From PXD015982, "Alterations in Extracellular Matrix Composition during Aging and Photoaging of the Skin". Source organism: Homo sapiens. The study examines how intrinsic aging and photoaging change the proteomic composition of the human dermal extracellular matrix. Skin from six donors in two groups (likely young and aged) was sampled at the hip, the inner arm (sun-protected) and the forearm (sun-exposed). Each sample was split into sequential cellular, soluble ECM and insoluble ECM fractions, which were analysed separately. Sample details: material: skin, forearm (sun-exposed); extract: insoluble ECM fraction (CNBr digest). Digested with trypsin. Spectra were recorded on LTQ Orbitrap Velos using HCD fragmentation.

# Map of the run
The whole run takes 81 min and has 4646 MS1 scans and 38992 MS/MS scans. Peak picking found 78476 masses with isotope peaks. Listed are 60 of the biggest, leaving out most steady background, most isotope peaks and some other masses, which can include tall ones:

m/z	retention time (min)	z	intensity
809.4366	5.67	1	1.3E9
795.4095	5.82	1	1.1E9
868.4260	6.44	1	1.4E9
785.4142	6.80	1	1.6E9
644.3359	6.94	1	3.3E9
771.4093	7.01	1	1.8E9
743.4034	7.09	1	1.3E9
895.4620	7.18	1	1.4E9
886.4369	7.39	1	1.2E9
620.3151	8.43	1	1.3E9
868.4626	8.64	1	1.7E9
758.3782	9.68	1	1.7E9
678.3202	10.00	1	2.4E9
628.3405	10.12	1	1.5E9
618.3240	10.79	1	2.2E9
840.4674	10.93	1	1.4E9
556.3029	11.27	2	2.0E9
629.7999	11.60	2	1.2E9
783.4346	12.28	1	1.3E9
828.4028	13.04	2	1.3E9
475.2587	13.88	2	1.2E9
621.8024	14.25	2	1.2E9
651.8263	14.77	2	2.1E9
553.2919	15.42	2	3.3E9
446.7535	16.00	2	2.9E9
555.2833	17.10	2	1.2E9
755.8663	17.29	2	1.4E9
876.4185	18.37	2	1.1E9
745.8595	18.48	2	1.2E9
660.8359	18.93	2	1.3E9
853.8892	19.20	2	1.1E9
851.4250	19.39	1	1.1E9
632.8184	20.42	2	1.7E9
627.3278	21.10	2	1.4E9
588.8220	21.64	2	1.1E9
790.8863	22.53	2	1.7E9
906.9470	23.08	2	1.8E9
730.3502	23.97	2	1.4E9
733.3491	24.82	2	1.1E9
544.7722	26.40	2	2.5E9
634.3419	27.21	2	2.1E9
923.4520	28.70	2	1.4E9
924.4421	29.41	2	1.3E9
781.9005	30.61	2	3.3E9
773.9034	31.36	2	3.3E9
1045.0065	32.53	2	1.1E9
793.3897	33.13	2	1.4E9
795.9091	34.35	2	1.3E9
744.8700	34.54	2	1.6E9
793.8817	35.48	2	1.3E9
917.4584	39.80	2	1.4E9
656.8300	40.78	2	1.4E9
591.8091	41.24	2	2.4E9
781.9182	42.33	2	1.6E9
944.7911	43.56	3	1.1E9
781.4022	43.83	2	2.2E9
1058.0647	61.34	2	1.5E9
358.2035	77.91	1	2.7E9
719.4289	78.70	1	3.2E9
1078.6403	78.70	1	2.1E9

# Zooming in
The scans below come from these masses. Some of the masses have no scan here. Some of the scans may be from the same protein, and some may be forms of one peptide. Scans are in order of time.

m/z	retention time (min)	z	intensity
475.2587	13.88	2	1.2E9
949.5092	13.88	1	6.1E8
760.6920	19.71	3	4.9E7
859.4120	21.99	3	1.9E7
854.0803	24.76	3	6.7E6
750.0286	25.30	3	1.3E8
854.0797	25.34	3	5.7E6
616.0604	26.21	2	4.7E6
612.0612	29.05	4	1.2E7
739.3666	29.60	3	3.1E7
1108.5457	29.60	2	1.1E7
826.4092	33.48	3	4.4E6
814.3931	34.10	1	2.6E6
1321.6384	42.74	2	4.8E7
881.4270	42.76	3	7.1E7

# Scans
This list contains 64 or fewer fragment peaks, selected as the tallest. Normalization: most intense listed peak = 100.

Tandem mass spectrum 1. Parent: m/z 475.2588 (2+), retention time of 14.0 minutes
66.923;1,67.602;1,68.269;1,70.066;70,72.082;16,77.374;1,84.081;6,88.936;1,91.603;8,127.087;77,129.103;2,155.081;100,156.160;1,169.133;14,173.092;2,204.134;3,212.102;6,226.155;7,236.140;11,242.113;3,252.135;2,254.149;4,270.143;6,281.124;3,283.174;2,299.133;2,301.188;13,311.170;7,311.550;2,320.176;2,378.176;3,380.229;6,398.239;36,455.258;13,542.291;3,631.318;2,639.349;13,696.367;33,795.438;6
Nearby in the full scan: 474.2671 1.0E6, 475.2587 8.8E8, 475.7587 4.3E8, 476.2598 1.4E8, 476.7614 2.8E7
Peaks accounted for:
b2	155.08
a2	127.09
Imm-P	70.07
y4	398.24
y8	696.37
Imm-V	72.08
y3	301.19
y7	639.35
y5	455.26
b3-H2O	236.14
a3	226.16
b4	311.17
Imm-K-NH3	84.08
y4-H2O	380.23
y9	795.44
b3	254.15
int. GPS	242.11
y2	204.13
y6	542.29
y7++	320.18
y3-H2O	283.17
int. GPSG	299.13
y1-H2O	129.10
int. GPP	252.14
b8-H2O	631.32
Call: GPVGPSGPPGK
Match confidence: 0.99

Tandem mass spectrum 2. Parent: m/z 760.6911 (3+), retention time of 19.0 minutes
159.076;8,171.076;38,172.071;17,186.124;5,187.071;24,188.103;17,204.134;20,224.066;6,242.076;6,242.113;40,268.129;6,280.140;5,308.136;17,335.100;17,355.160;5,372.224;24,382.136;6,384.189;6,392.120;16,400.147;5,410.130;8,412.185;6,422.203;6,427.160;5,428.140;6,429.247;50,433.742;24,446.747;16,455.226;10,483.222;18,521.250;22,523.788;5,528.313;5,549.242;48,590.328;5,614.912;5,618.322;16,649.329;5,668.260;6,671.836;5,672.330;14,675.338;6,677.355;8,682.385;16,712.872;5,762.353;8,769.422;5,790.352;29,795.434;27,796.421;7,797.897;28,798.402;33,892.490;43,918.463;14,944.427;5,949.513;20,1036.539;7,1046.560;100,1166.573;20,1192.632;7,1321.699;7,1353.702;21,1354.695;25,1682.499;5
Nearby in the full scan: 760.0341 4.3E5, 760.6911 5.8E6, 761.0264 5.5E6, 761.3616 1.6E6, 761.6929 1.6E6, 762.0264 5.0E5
Peaks accounted for:
y12	1046.56
y5	429.25
int. P[Oxidation]GAP[Oxidation]GH	549.24
y10	892.49
int. P[Oxidation]GA	242.11
int. P[Oxidation]G	171.08
y18++ M+1	798.40
y18++	797.90
y9	795.43
y15 M+1	1354.70
b2	187.07
y4	372.22
y15	1353.70
y11	949.51
y2	204.13
y13-NH3	1166.57
int. P[Oxidation]GAP[Oxidation]GA	483.22
int. NG	172.07
int. P[Oxidation]GH	308.14
y8	682.39
y10++	446.75
y21++	918.46
y15++	677.36
a2	159.08
int. GPP[Oxidation]	268.13
int. P[Oxidation]GAP[Oxidation]G	412.19
int. PGPP[Oxidation]G	422.20
b8-H2O	668.26
b5-NH3	428.14
y16++	712.87
y12++	523.79
b5-H2O	427.16
int. P[Oxidation]GAP[Oxidation]	355.16
y6	528.31
y2-H2O	186.12
Call: GENGSP[Oxidation]GAP[Oxidation]GAP[Oxidation]GHPGPP[Oxidation]GPVGPAGK
Match confidence: 0.70

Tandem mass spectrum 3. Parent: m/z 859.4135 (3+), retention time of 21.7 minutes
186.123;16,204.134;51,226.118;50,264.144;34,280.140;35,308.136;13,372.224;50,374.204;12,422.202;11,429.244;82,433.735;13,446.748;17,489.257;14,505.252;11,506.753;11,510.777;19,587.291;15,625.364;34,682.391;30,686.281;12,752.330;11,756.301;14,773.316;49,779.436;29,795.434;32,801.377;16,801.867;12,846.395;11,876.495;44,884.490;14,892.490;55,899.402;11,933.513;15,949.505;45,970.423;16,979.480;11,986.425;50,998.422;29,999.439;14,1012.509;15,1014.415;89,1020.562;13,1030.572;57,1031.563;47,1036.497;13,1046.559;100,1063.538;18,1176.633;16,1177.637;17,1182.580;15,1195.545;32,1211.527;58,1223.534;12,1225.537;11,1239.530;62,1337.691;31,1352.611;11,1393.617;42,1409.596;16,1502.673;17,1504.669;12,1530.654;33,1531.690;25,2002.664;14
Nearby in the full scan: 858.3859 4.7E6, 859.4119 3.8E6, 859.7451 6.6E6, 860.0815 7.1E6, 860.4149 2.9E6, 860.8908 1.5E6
Peaks accounted for:
y12	1046.56
b11	1014.42
y5	429.24
b14	1239.53
y10	892.49
y2	204.13
int. GAP	226.12
y4	372.22
a11	986.43
b8	773.32
y11	949.51
b16	1393.62
y7	625.36
b17	1530.65
y9	795.43
y15	1337.69
y8	682.39
y10++	446.75
a17	1502.67
y2-H2O	186.12
b7	686.28
int. PGPP[Oxidation]G	422.20
Call: GDRGENGSP[Oxidation]GAPGAPGHPGPP[Oxidation]GPVGPAGK
Match confidence: 0.25
Other possibilities: GDRGENGSP[Oxidation]GAPGAPGHP[Oxidation]GPPGPVGPAGK 0.20; GDRGENGSPGAP[Oxidation]GAPGHPGPP[Oxidation]GPVGPAGK 0.10; GDRGENGSPGAP[Oxidation]GAPGHP[Oxidation]GPPGPVGPAGK 0.05

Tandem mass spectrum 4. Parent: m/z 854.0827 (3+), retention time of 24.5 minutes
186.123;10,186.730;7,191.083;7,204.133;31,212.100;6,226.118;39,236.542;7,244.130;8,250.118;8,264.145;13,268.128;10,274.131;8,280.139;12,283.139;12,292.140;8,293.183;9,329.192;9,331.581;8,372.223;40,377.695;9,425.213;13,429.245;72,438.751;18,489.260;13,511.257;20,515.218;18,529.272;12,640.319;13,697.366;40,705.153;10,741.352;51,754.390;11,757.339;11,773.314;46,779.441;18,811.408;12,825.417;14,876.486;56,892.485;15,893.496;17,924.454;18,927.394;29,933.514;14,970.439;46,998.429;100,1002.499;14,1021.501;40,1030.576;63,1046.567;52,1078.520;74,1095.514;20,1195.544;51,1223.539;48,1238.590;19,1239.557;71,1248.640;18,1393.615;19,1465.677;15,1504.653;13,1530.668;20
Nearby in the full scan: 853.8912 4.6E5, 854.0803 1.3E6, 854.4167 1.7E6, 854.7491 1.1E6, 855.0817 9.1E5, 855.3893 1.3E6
Peaks accounted for:
b11	998.43
y5	429.25
y12	1030.58
y10	876.49
a14	1195.54
b14	1223.54
b8	773.31
a11	970.44
y4	372.22
int. PGA	226.12
y2	204.13
b10	927.39
b17	1530.67
b16	1393.62
y10++	438.75
y9	779.44
b5	515.22
y11	933.51
int. GAPG	283.14
b17-NH3++	757.34
y2-H2O	186.12
int. GHP	292.14
Call: GDRGENGSPGAPGAP[Oxidation]GHPGPPGPVGPAGK
Match confidence: 0.35

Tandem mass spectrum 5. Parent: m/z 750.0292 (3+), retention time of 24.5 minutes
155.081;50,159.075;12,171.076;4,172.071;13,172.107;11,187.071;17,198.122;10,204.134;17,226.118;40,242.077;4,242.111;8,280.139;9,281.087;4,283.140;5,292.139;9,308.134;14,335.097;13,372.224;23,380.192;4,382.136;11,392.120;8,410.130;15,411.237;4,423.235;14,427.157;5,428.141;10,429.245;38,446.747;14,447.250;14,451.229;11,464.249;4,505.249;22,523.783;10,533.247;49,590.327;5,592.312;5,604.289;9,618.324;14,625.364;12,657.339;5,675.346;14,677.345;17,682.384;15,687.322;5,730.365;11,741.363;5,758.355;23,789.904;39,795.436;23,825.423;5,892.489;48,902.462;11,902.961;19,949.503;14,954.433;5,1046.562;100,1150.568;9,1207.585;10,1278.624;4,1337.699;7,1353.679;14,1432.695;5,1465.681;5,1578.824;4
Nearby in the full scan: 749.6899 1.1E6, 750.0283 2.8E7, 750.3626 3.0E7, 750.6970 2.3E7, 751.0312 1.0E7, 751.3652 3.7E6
Peaks accounted for:
y12	1046.56
int. PG	155.08
int. PGAP[Oxidation]GH	533.25
y10	892.49
int. PGA	226.12
y18++	789.90
y5	429.25
y4	372.22
y9	795.44
y21++ M+1	902.96
y15++	677.35
y2	204.13
b2	187.07
y8	682.38
y11	949.50
int. P[Oxidation]GH	308.13
y10++ M+1	447.25
y15	1353.68
y10++	446.75
int. NG	172.07
a2	159.08
y7	625.36
int. PGAPGA	451.23
y21++	902.46
y12++	523.78
b5-NH3	428.14
int. GHP	292.14
int. GSP	242.11
y19++	825.42
b5-H2O	427.16
y13++	592.31
int. GAPG	283.14
int. P[Oxidation]G	171.08
int. PGAPG	380.19
int. PP[Oxidation]GPV	464.25
Call: GENGSPGAPGAP[Oxidation]GHPGPP[Oxidation]GPVGPAGK
Match confidence: 0.70

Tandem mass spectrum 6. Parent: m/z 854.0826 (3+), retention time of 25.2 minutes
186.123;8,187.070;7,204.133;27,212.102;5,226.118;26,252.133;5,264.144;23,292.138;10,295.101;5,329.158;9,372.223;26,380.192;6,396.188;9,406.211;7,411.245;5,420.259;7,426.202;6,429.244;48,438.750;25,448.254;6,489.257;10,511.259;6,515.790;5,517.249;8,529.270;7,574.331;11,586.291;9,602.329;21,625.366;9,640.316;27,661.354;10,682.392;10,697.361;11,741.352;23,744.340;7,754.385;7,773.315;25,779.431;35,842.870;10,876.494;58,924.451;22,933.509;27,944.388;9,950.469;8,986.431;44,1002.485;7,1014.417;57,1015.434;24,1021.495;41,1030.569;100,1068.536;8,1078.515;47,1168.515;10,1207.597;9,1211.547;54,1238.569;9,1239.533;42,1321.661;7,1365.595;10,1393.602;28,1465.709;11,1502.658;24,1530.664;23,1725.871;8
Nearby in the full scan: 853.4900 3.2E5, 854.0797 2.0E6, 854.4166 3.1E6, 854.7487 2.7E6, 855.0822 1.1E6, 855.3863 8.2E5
Peaks accounted for:
y12	1030.57
y10	876.49
b11	1014.42
y5	429.24
a11	986.43
b14	1239.53
y9	779.43
b16	1393.60
y11	933.51
y2	204.13
y4	372.22
int. GAP	226.12
y10++	438.75
b8	773.32
b17	1530.66
y8	682.39
int. PGH	292.14
y15++	661.35
b19++	842.87
b13	1168.52
y7	625.37
b3	329.16
int. P[Oxidation]GAPG	396.19
y2-H2O	186.12
int. PGAPGH	517.25
int. GE	187.07
int. PGPPG	406.21
int. PGAPG	380.19
int. PPGPV	448.25
y12++	515.79
int. PGP	252.13
Call: GDRGENGSP[Oxidation]GAPGAPGHPGPPGPVGPAGK
Match confidence: 0.70

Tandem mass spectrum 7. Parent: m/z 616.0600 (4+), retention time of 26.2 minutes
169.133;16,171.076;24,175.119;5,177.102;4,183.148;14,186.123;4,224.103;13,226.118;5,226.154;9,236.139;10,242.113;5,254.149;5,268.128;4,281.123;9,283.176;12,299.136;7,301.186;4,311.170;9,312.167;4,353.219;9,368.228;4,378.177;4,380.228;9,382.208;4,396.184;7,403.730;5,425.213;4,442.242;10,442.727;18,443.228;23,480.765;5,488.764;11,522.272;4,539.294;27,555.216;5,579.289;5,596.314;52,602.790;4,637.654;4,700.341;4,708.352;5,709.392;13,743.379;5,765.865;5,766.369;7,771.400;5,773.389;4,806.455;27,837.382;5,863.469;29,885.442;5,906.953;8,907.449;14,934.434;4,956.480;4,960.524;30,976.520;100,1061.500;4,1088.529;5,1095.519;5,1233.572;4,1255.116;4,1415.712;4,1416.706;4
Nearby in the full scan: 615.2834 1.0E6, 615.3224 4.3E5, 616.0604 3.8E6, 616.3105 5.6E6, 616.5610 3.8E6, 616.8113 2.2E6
Peaks accounted for:
y10	976.52
y6	596.31
y9	863.47
y8	806.46
y5	539.29
int. P[Oxidation]G	171.08
y19++ M+1	907.45
y7	709.39
int. GPS-H2O	224.10
a4	283.18
y10++	488.76
b3-H2O	236.14
y4	442.24
a3	226.15
b4	311.17
int. PPGK	380.23
y19++	906.95
y16++ M+1	766.37
int. GPSG	299.14
b25++	1095.52
y8++	403.73
y1	175.12
y6-NH3	579.29
y16++	765.87
y15++	708.35
int. GPS	242.11
b3	254.15
int. P[Oxidation]GP	268.13
y3-NH3	312.17
y5-NH3	522.27
y4-NH3	425.21
y15 M+1	1416.71
int. GK	186.12
b14++	602.79
y15	1415.71
Call: GPVGPSGPPGKDGTSGHP[Oxidation]GPIGPP[Oxidation]GPR
Match confidence: 0.70

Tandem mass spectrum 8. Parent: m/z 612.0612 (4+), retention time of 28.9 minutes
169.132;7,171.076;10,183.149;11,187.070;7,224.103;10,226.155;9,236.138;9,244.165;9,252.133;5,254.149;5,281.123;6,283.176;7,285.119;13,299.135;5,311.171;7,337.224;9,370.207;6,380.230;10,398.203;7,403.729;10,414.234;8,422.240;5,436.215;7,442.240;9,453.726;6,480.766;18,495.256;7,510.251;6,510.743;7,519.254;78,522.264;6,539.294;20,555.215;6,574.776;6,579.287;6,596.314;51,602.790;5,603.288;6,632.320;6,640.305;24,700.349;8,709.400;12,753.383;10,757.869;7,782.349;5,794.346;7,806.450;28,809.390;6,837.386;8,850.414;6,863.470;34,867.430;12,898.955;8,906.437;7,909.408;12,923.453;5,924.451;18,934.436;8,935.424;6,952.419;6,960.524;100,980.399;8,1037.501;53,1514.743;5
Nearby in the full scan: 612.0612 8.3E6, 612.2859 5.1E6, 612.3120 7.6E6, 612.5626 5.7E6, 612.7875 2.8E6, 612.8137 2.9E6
Peaks accounted for:
y10	960.52
y6	596.31
y9	863.47
y8	806.45
y5	539.29
y10++	480.77
y7	709.40
y8++	403.73
int. PPGK	380.23
int. P[Oxidation]G	171.08
y4	442.24
b3-H2O	236.14
a3	226.16
y19++	898.96
y15++	700.35
a4	283.18
b6	495.26
b4	311.17
int. PGKD	398.20
int. PSGPP	436.22
y16++	757.87
y6-NH3	579.29
y5-NH3	522.26
b3	254.15
y16	1514.74
int. GPP	252.13
int. GPSG	299.14
int. PGPIG	422.24
Call: GPVGPSGPPGKDGTSGHPGPIGPP[Oxidation]GPR
Match confidence: 0.65

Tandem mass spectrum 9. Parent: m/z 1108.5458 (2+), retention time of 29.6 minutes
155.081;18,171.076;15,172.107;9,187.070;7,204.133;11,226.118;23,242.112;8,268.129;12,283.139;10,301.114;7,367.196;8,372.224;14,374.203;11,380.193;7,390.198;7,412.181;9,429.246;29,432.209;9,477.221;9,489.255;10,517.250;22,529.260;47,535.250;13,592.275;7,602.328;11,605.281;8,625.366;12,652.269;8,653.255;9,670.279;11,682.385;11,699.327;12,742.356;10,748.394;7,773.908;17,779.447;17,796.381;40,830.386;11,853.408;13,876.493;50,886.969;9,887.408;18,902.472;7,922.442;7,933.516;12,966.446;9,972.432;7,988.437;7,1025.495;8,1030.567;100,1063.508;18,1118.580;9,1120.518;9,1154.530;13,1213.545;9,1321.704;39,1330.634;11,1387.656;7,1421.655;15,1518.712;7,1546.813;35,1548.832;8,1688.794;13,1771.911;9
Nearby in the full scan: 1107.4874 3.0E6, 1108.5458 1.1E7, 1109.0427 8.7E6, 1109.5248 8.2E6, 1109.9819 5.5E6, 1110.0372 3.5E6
Peaks accounted for:
y12	1030.57
y10	876.49
y15	1321.70
y18	1546.81
y5	429.25
int. PGA	226.12
int. PGAPGH	517.25
int. PG	155.08
y18++	773.91
y9	779.45
y4	372.22
b20	1688.79
y7	625.37
y11	933.52
y2	204.13
y8	682.39
b8	670.28
int. GAPG	283.14
y21	1771.91
b8-NH3	653.26
int. GSP	242.11
b8-H2O	652.27
b2	187.07
int. PGAPG	380.19
b3	301.11
Call: GENGSPGAPGAPGHPGPPGPVGPAGK
Match confidence: 0.99

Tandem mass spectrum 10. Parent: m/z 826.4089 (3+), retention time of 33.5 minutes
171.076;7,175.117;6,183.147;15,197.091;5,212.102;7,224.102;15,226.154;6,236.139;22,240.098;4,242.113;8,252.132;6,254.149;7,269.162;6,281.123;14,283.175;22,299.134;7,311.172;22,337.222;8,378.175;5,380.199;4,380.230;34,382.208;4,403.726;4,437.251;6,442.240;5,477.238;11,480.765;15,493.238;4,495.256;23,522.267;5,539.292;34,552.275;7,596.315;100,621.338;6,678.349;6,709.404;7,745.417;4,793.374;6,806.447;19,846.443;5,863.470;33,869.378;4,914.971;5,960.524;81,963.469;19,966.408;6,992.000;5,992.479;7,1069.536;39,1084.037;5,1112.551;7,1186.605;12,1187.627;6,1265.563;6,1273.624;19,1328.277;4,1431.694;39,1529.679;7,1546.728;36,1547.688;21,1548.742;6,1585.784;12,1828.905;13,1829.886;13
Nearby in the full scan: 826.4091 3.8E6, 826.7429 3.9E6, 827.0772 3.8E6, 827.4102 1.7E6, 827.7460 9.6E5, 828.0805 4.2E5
Relative to scan 1, the neutral mass is about 1527.70 Da heavier. Shared peaks include that scan's b3 and b4. Shifted by that mass, divided by the ion's charge: that scan's y7++ to 1084.04 (y23++ here).
Peaks accounted for:
y6	596.32
y10	960.52
y5	539.29
y9	863.47
b6	495.26
a4	283.18
b3-H2O	236.14
b4	311.17
y8	806.45
y20++	963.47
y10++	480.77
int. GPS-H2O	224.10
b6-H2O	477.24
int. GPS	242.11
b7	552.28
int. GPSG	299.13
y24++	1112.55
b3	254.15
int. GP[Oxidation]	171.08
y7	709.40
a3	226.15
int. PGP	252.13
y1	175.12
y5-NH3	522.27
y4	442.24
y9-NH3	846.44
y21++	992.00
y23++	1084.04
y8++	403.73
Call: GPVGPSGP[Oxidation]P[Oxidation]GKDGTSGHPGPIGPP[Oxidation]GPR
Match confidence: 0.65

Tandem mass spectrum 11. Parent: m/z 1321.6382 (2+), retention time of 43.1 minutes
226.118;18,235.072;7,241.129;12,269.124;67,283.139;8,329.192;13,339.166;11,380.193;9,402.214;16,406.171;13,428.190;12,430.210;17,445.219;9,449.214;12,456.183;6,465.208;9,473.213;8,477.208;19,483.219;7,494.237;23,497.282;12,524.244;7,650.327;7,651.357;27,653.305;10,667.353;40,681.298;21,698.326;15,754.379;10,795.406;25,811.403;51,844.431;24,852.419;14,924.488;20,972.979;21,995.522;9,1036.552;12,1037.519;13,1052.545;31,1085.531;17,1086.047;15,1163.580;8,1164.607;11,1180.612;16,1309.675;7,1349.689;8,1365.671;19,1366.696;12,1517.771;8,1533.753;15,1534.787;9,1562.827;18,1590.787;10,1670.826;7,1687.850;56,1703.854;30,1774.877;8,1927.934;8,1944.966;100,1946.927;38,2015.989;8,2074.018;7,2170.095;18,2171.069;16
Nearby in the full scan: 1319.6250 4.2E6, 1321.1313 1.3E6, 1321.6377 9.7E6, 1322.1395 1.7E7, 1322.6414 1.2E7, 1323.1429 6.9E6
Peaks accounted for:
y22	1944.97
int. PGN	269.12
y19	1687.85
y9	811.40
y7	667.35
y12	1052.55
y19++	844.43
int. PGNPGA	494.24
b8-NH3	681.30
y22++	972.98
y10	924.49
y15	1365.67
int. PGA	226.12
y25++	1085.53
y13	1180.61
b8	698.33
y3	329.19
y5	497.28
int. PGAP[Oxidation]	339.17
y8	754.38
y18	1590.79
y11	995.52
a5	445.22
int. PGPAG	380.19
y13-NH3	1163.58
y23	2015.99
int. GPAG	283.14
y20	1774.88
b5	473.21
y22-NH3	1927.93
int. PGAP[Oxidation]GS	483.22
y7-NH3	650.33
y19-NH3	1670.83
b5-NH3	456.18
Call: GFPGNPGAP[Oxidation]GSPGPAGQQGAIGSP[Oxidation]GPAGPR
Match confidence: 0.70

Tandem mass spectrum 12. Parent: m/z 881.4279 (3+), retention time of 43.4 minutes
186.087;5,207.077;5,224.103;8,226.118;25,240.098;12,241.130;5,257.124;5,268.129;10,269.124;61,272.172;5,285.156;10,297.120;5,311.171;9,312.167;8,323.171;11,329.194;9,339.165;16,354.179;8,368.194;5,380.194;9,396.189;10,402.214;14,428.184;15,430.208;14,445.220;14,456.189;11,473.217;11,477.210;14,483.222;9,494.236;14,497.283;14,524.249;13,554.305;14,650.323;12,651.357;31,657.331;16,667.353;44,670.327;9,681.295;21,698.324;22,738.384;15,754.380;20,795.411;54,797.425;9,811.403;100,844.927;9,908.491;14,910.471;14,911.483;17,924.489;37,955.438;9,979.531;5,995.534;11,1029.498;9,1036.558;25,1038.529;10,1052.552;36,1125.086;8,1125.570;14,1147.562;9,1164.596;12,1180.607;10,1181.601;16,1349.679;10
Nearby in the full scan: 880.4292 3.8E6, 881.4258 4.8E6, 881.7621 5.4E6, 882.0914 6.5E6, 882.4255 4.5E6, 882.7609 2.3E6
Peaks accounted for:
y9	811.40
int. PGN	269.12
y7	667.35
y10	924.49
y12	1052.55
int. PGA	226.12
b8	698.32
b8-NH3	681.30
y8	754.38
int. PGAP[Oxidation]	339.17
y6	554.31
int. PGNPGA	494.24
a5	445.22
y5	497.28
y7-NH3	650.32
y11	995.53
b5-NH3	456.19
int. PGPA	323.17
b5	473.22
int. PGAP[Oxidation]G	396.19
int. P[Oxidation]GP	268.13
y13	1180.61
int. PGAP[Oxidation]GS	483.22
int. PGPAG	380.19
y3	329.19
b11	955.44
a8	670.33
y3-NH3	312.17
int. PAGQ	354.18
int. AGQ	257.12
y2	272.17
Call: GFPGNPGAP[Oxidation]GSPGPAGQQGAIGSP[Oxidation]GPAGPR
Match confidence: 0.60
Other possibilities: GFPGNPGAPGSP[Oxidation]GPAGQQGAIGSP[Oxidation]GPAGPR 0.15

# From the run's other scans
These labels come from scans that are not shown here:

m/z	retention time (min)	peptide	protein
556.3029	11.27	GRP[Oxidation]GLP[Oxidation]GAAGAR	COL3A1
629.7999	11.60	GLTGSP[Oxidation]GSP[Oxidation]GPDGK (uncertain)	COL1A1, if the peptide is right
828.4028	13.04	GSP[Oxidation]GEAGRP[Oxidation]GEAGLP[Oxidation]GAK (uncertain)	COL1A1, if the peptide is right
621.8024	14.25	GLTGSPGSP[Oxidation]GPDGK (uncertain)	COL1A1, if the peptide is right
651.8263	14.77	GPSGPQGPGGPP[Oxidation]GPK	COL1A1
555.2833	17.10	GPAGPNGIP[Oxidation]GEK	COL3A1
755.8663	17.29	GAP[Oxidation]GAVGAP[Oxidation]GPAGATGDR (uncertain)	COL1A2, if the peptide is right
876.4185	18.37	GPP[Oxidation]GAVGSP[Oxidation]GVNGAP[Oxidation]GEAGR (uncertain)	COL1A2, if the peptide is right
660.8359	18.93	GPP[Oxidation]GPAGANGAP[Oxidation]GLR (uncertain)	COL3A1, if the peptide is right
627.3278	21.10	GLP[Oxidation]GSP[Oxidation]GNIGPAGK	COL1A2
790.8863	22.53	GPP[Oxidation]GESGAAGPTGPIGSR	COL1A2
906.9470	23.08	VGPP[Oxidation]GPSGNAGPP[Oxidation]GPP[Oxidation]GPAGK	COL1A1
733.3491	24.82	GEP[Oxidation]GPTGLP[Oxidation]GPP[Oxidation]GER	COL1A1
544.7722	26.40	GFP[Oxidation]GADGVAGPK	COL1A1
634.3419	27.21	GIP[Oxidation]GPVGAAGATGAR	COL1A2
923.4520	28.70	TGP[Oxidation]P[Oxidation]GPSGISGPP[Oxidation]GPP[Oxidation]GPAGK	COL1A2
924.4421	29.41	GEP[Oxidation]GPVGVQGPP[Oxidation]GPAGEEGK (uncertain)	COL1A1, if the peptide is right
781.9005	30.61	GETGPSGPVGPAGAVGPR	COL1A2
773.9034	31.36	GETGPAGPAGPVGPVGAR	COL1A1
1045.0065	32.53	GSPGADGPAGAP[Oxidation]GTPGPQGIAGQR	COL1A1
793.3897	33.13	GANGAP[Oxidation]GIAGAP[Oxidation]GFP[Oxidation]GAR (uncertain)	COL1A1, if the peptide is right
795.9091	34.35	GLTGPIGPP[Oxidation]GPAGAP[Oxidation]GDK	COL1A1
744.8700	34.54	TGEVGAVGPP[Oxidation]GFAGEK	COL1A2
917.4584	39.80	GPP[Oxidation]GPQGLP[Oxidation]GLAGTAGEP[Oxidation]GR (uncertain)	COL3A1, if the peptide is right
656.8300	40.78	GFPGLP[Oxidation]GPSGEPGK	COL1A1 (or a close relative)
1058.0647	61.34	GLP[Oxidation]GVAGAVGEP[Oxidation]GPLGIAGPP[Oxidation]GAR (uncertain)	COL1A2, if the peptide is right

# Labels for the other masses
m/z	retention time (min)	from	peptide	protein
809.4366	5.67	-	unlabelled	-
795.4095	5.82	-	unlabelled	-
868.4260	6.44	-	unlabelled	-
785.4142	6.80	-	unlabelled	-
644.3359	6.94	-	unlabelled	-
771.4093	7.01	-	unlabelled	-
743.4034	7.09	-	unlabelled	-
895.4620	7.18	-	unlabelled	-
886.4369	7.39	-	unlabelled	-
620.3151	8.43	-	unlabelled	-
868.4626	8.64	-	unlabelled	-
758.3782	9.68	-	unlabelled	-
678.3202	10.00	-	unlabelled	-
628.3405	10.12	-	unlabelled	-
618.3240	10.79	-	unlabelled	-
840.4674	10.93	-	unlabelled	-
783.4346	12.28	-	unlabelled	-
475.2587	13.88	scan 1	GPVGPSGPPGK	COL3A1
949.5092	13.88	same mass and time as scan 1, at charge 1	GPVGPSGPPGK	COL3A1
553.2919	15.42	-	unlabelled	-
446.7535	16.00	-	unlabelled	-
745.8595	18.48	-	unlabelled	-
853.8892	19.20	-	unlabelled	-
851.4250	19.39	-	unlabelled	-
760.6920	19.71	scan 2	GENGSP[Oxidation]GAP[Oxidation]GAP[Oxidation]GHPGPP[Oxidation]GPVGPAGK (uncertain)	COL3A1, if the peptide is right
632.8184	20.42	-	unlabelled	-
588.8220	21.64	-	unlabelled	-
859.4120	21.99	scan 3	GDRGENGSP[Oxidation]GAPGAPGHPGPP[Oxidation]GPVGPAGK (only a guess)	COL3A1, if the peptide is right
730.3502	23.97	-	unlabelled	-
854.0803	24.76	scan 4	GDRGENGSPGAPGAP[Oxidation]GHPGPPGPVGPAGK (only a guess)	COL3A1, if the peptide is right
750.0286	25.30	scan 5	GENGSPGAPGAP[Oxidation]GHPGPP[Oxidation]GPVGPAGK (uncertain)	COL3A1, if the peptide is right
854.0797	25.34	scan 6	GDRGENGSP[Oxidation]GAPGAPGHPGPPGPVGPAGK (uncertain)	COL3A1, if the peptide is right
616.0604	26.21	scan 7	GPVGPSGPPGKDGTSGHP[Oxidation]GPIGPP[Oxidation]GPR (uncertain)	COL3A1, if the peptide is right
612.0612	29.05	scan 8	GPVGPSGPPGKDGTSGHPGPIGPP[Oxidation]GPR (uncertain)	COL3A1, if the peptide is right
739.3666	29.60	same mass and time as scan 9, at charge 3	GENGSPGAPGAPGHPGPPGPVGPAGK	COL3A1
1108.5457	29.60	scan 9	GENGSPGAPGAPGHPGPPGPVGPAGK	COL3A1
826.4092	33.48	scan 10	GPVGPSGP[Oxidation]P[Oxidation]GKDGTSGHPGPIGPP[Oxidation]GPR (uncertain)	COL3A1, if the peptide is right
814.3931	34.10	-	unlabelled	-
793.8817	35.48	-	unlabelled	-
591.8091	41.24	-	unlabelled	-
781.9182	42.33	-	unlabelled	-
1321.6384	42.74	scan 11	GFPGNPGAP[Oxidation]GSPGPAGQQGAIGSP[Oxidation]GPAGPR (uncertain)	COL3A1, if the peptide is right
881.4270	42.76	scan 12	GFPGNPGAP[Oxidation]GSPGPAGQQGAIGSP[Oxidation]GPAGPR (uncertain)	COL3A1, if the peptide is right
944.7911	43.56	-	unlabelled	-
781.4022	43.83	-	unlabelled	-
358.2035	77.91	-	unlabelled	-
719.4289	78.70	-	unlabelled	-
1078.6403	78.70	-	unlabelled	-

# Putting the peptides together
- Scans 1 and 9: 2 peptides of Collagen alpha-1(III) chain (COL3A1, P02461). These scans cover residues 1035-1060 and 1140-1150 of its 1466 residues. Scans 2, 3, 4, 5, 6, 7, 8, 10, 11 and 12 may belong here too.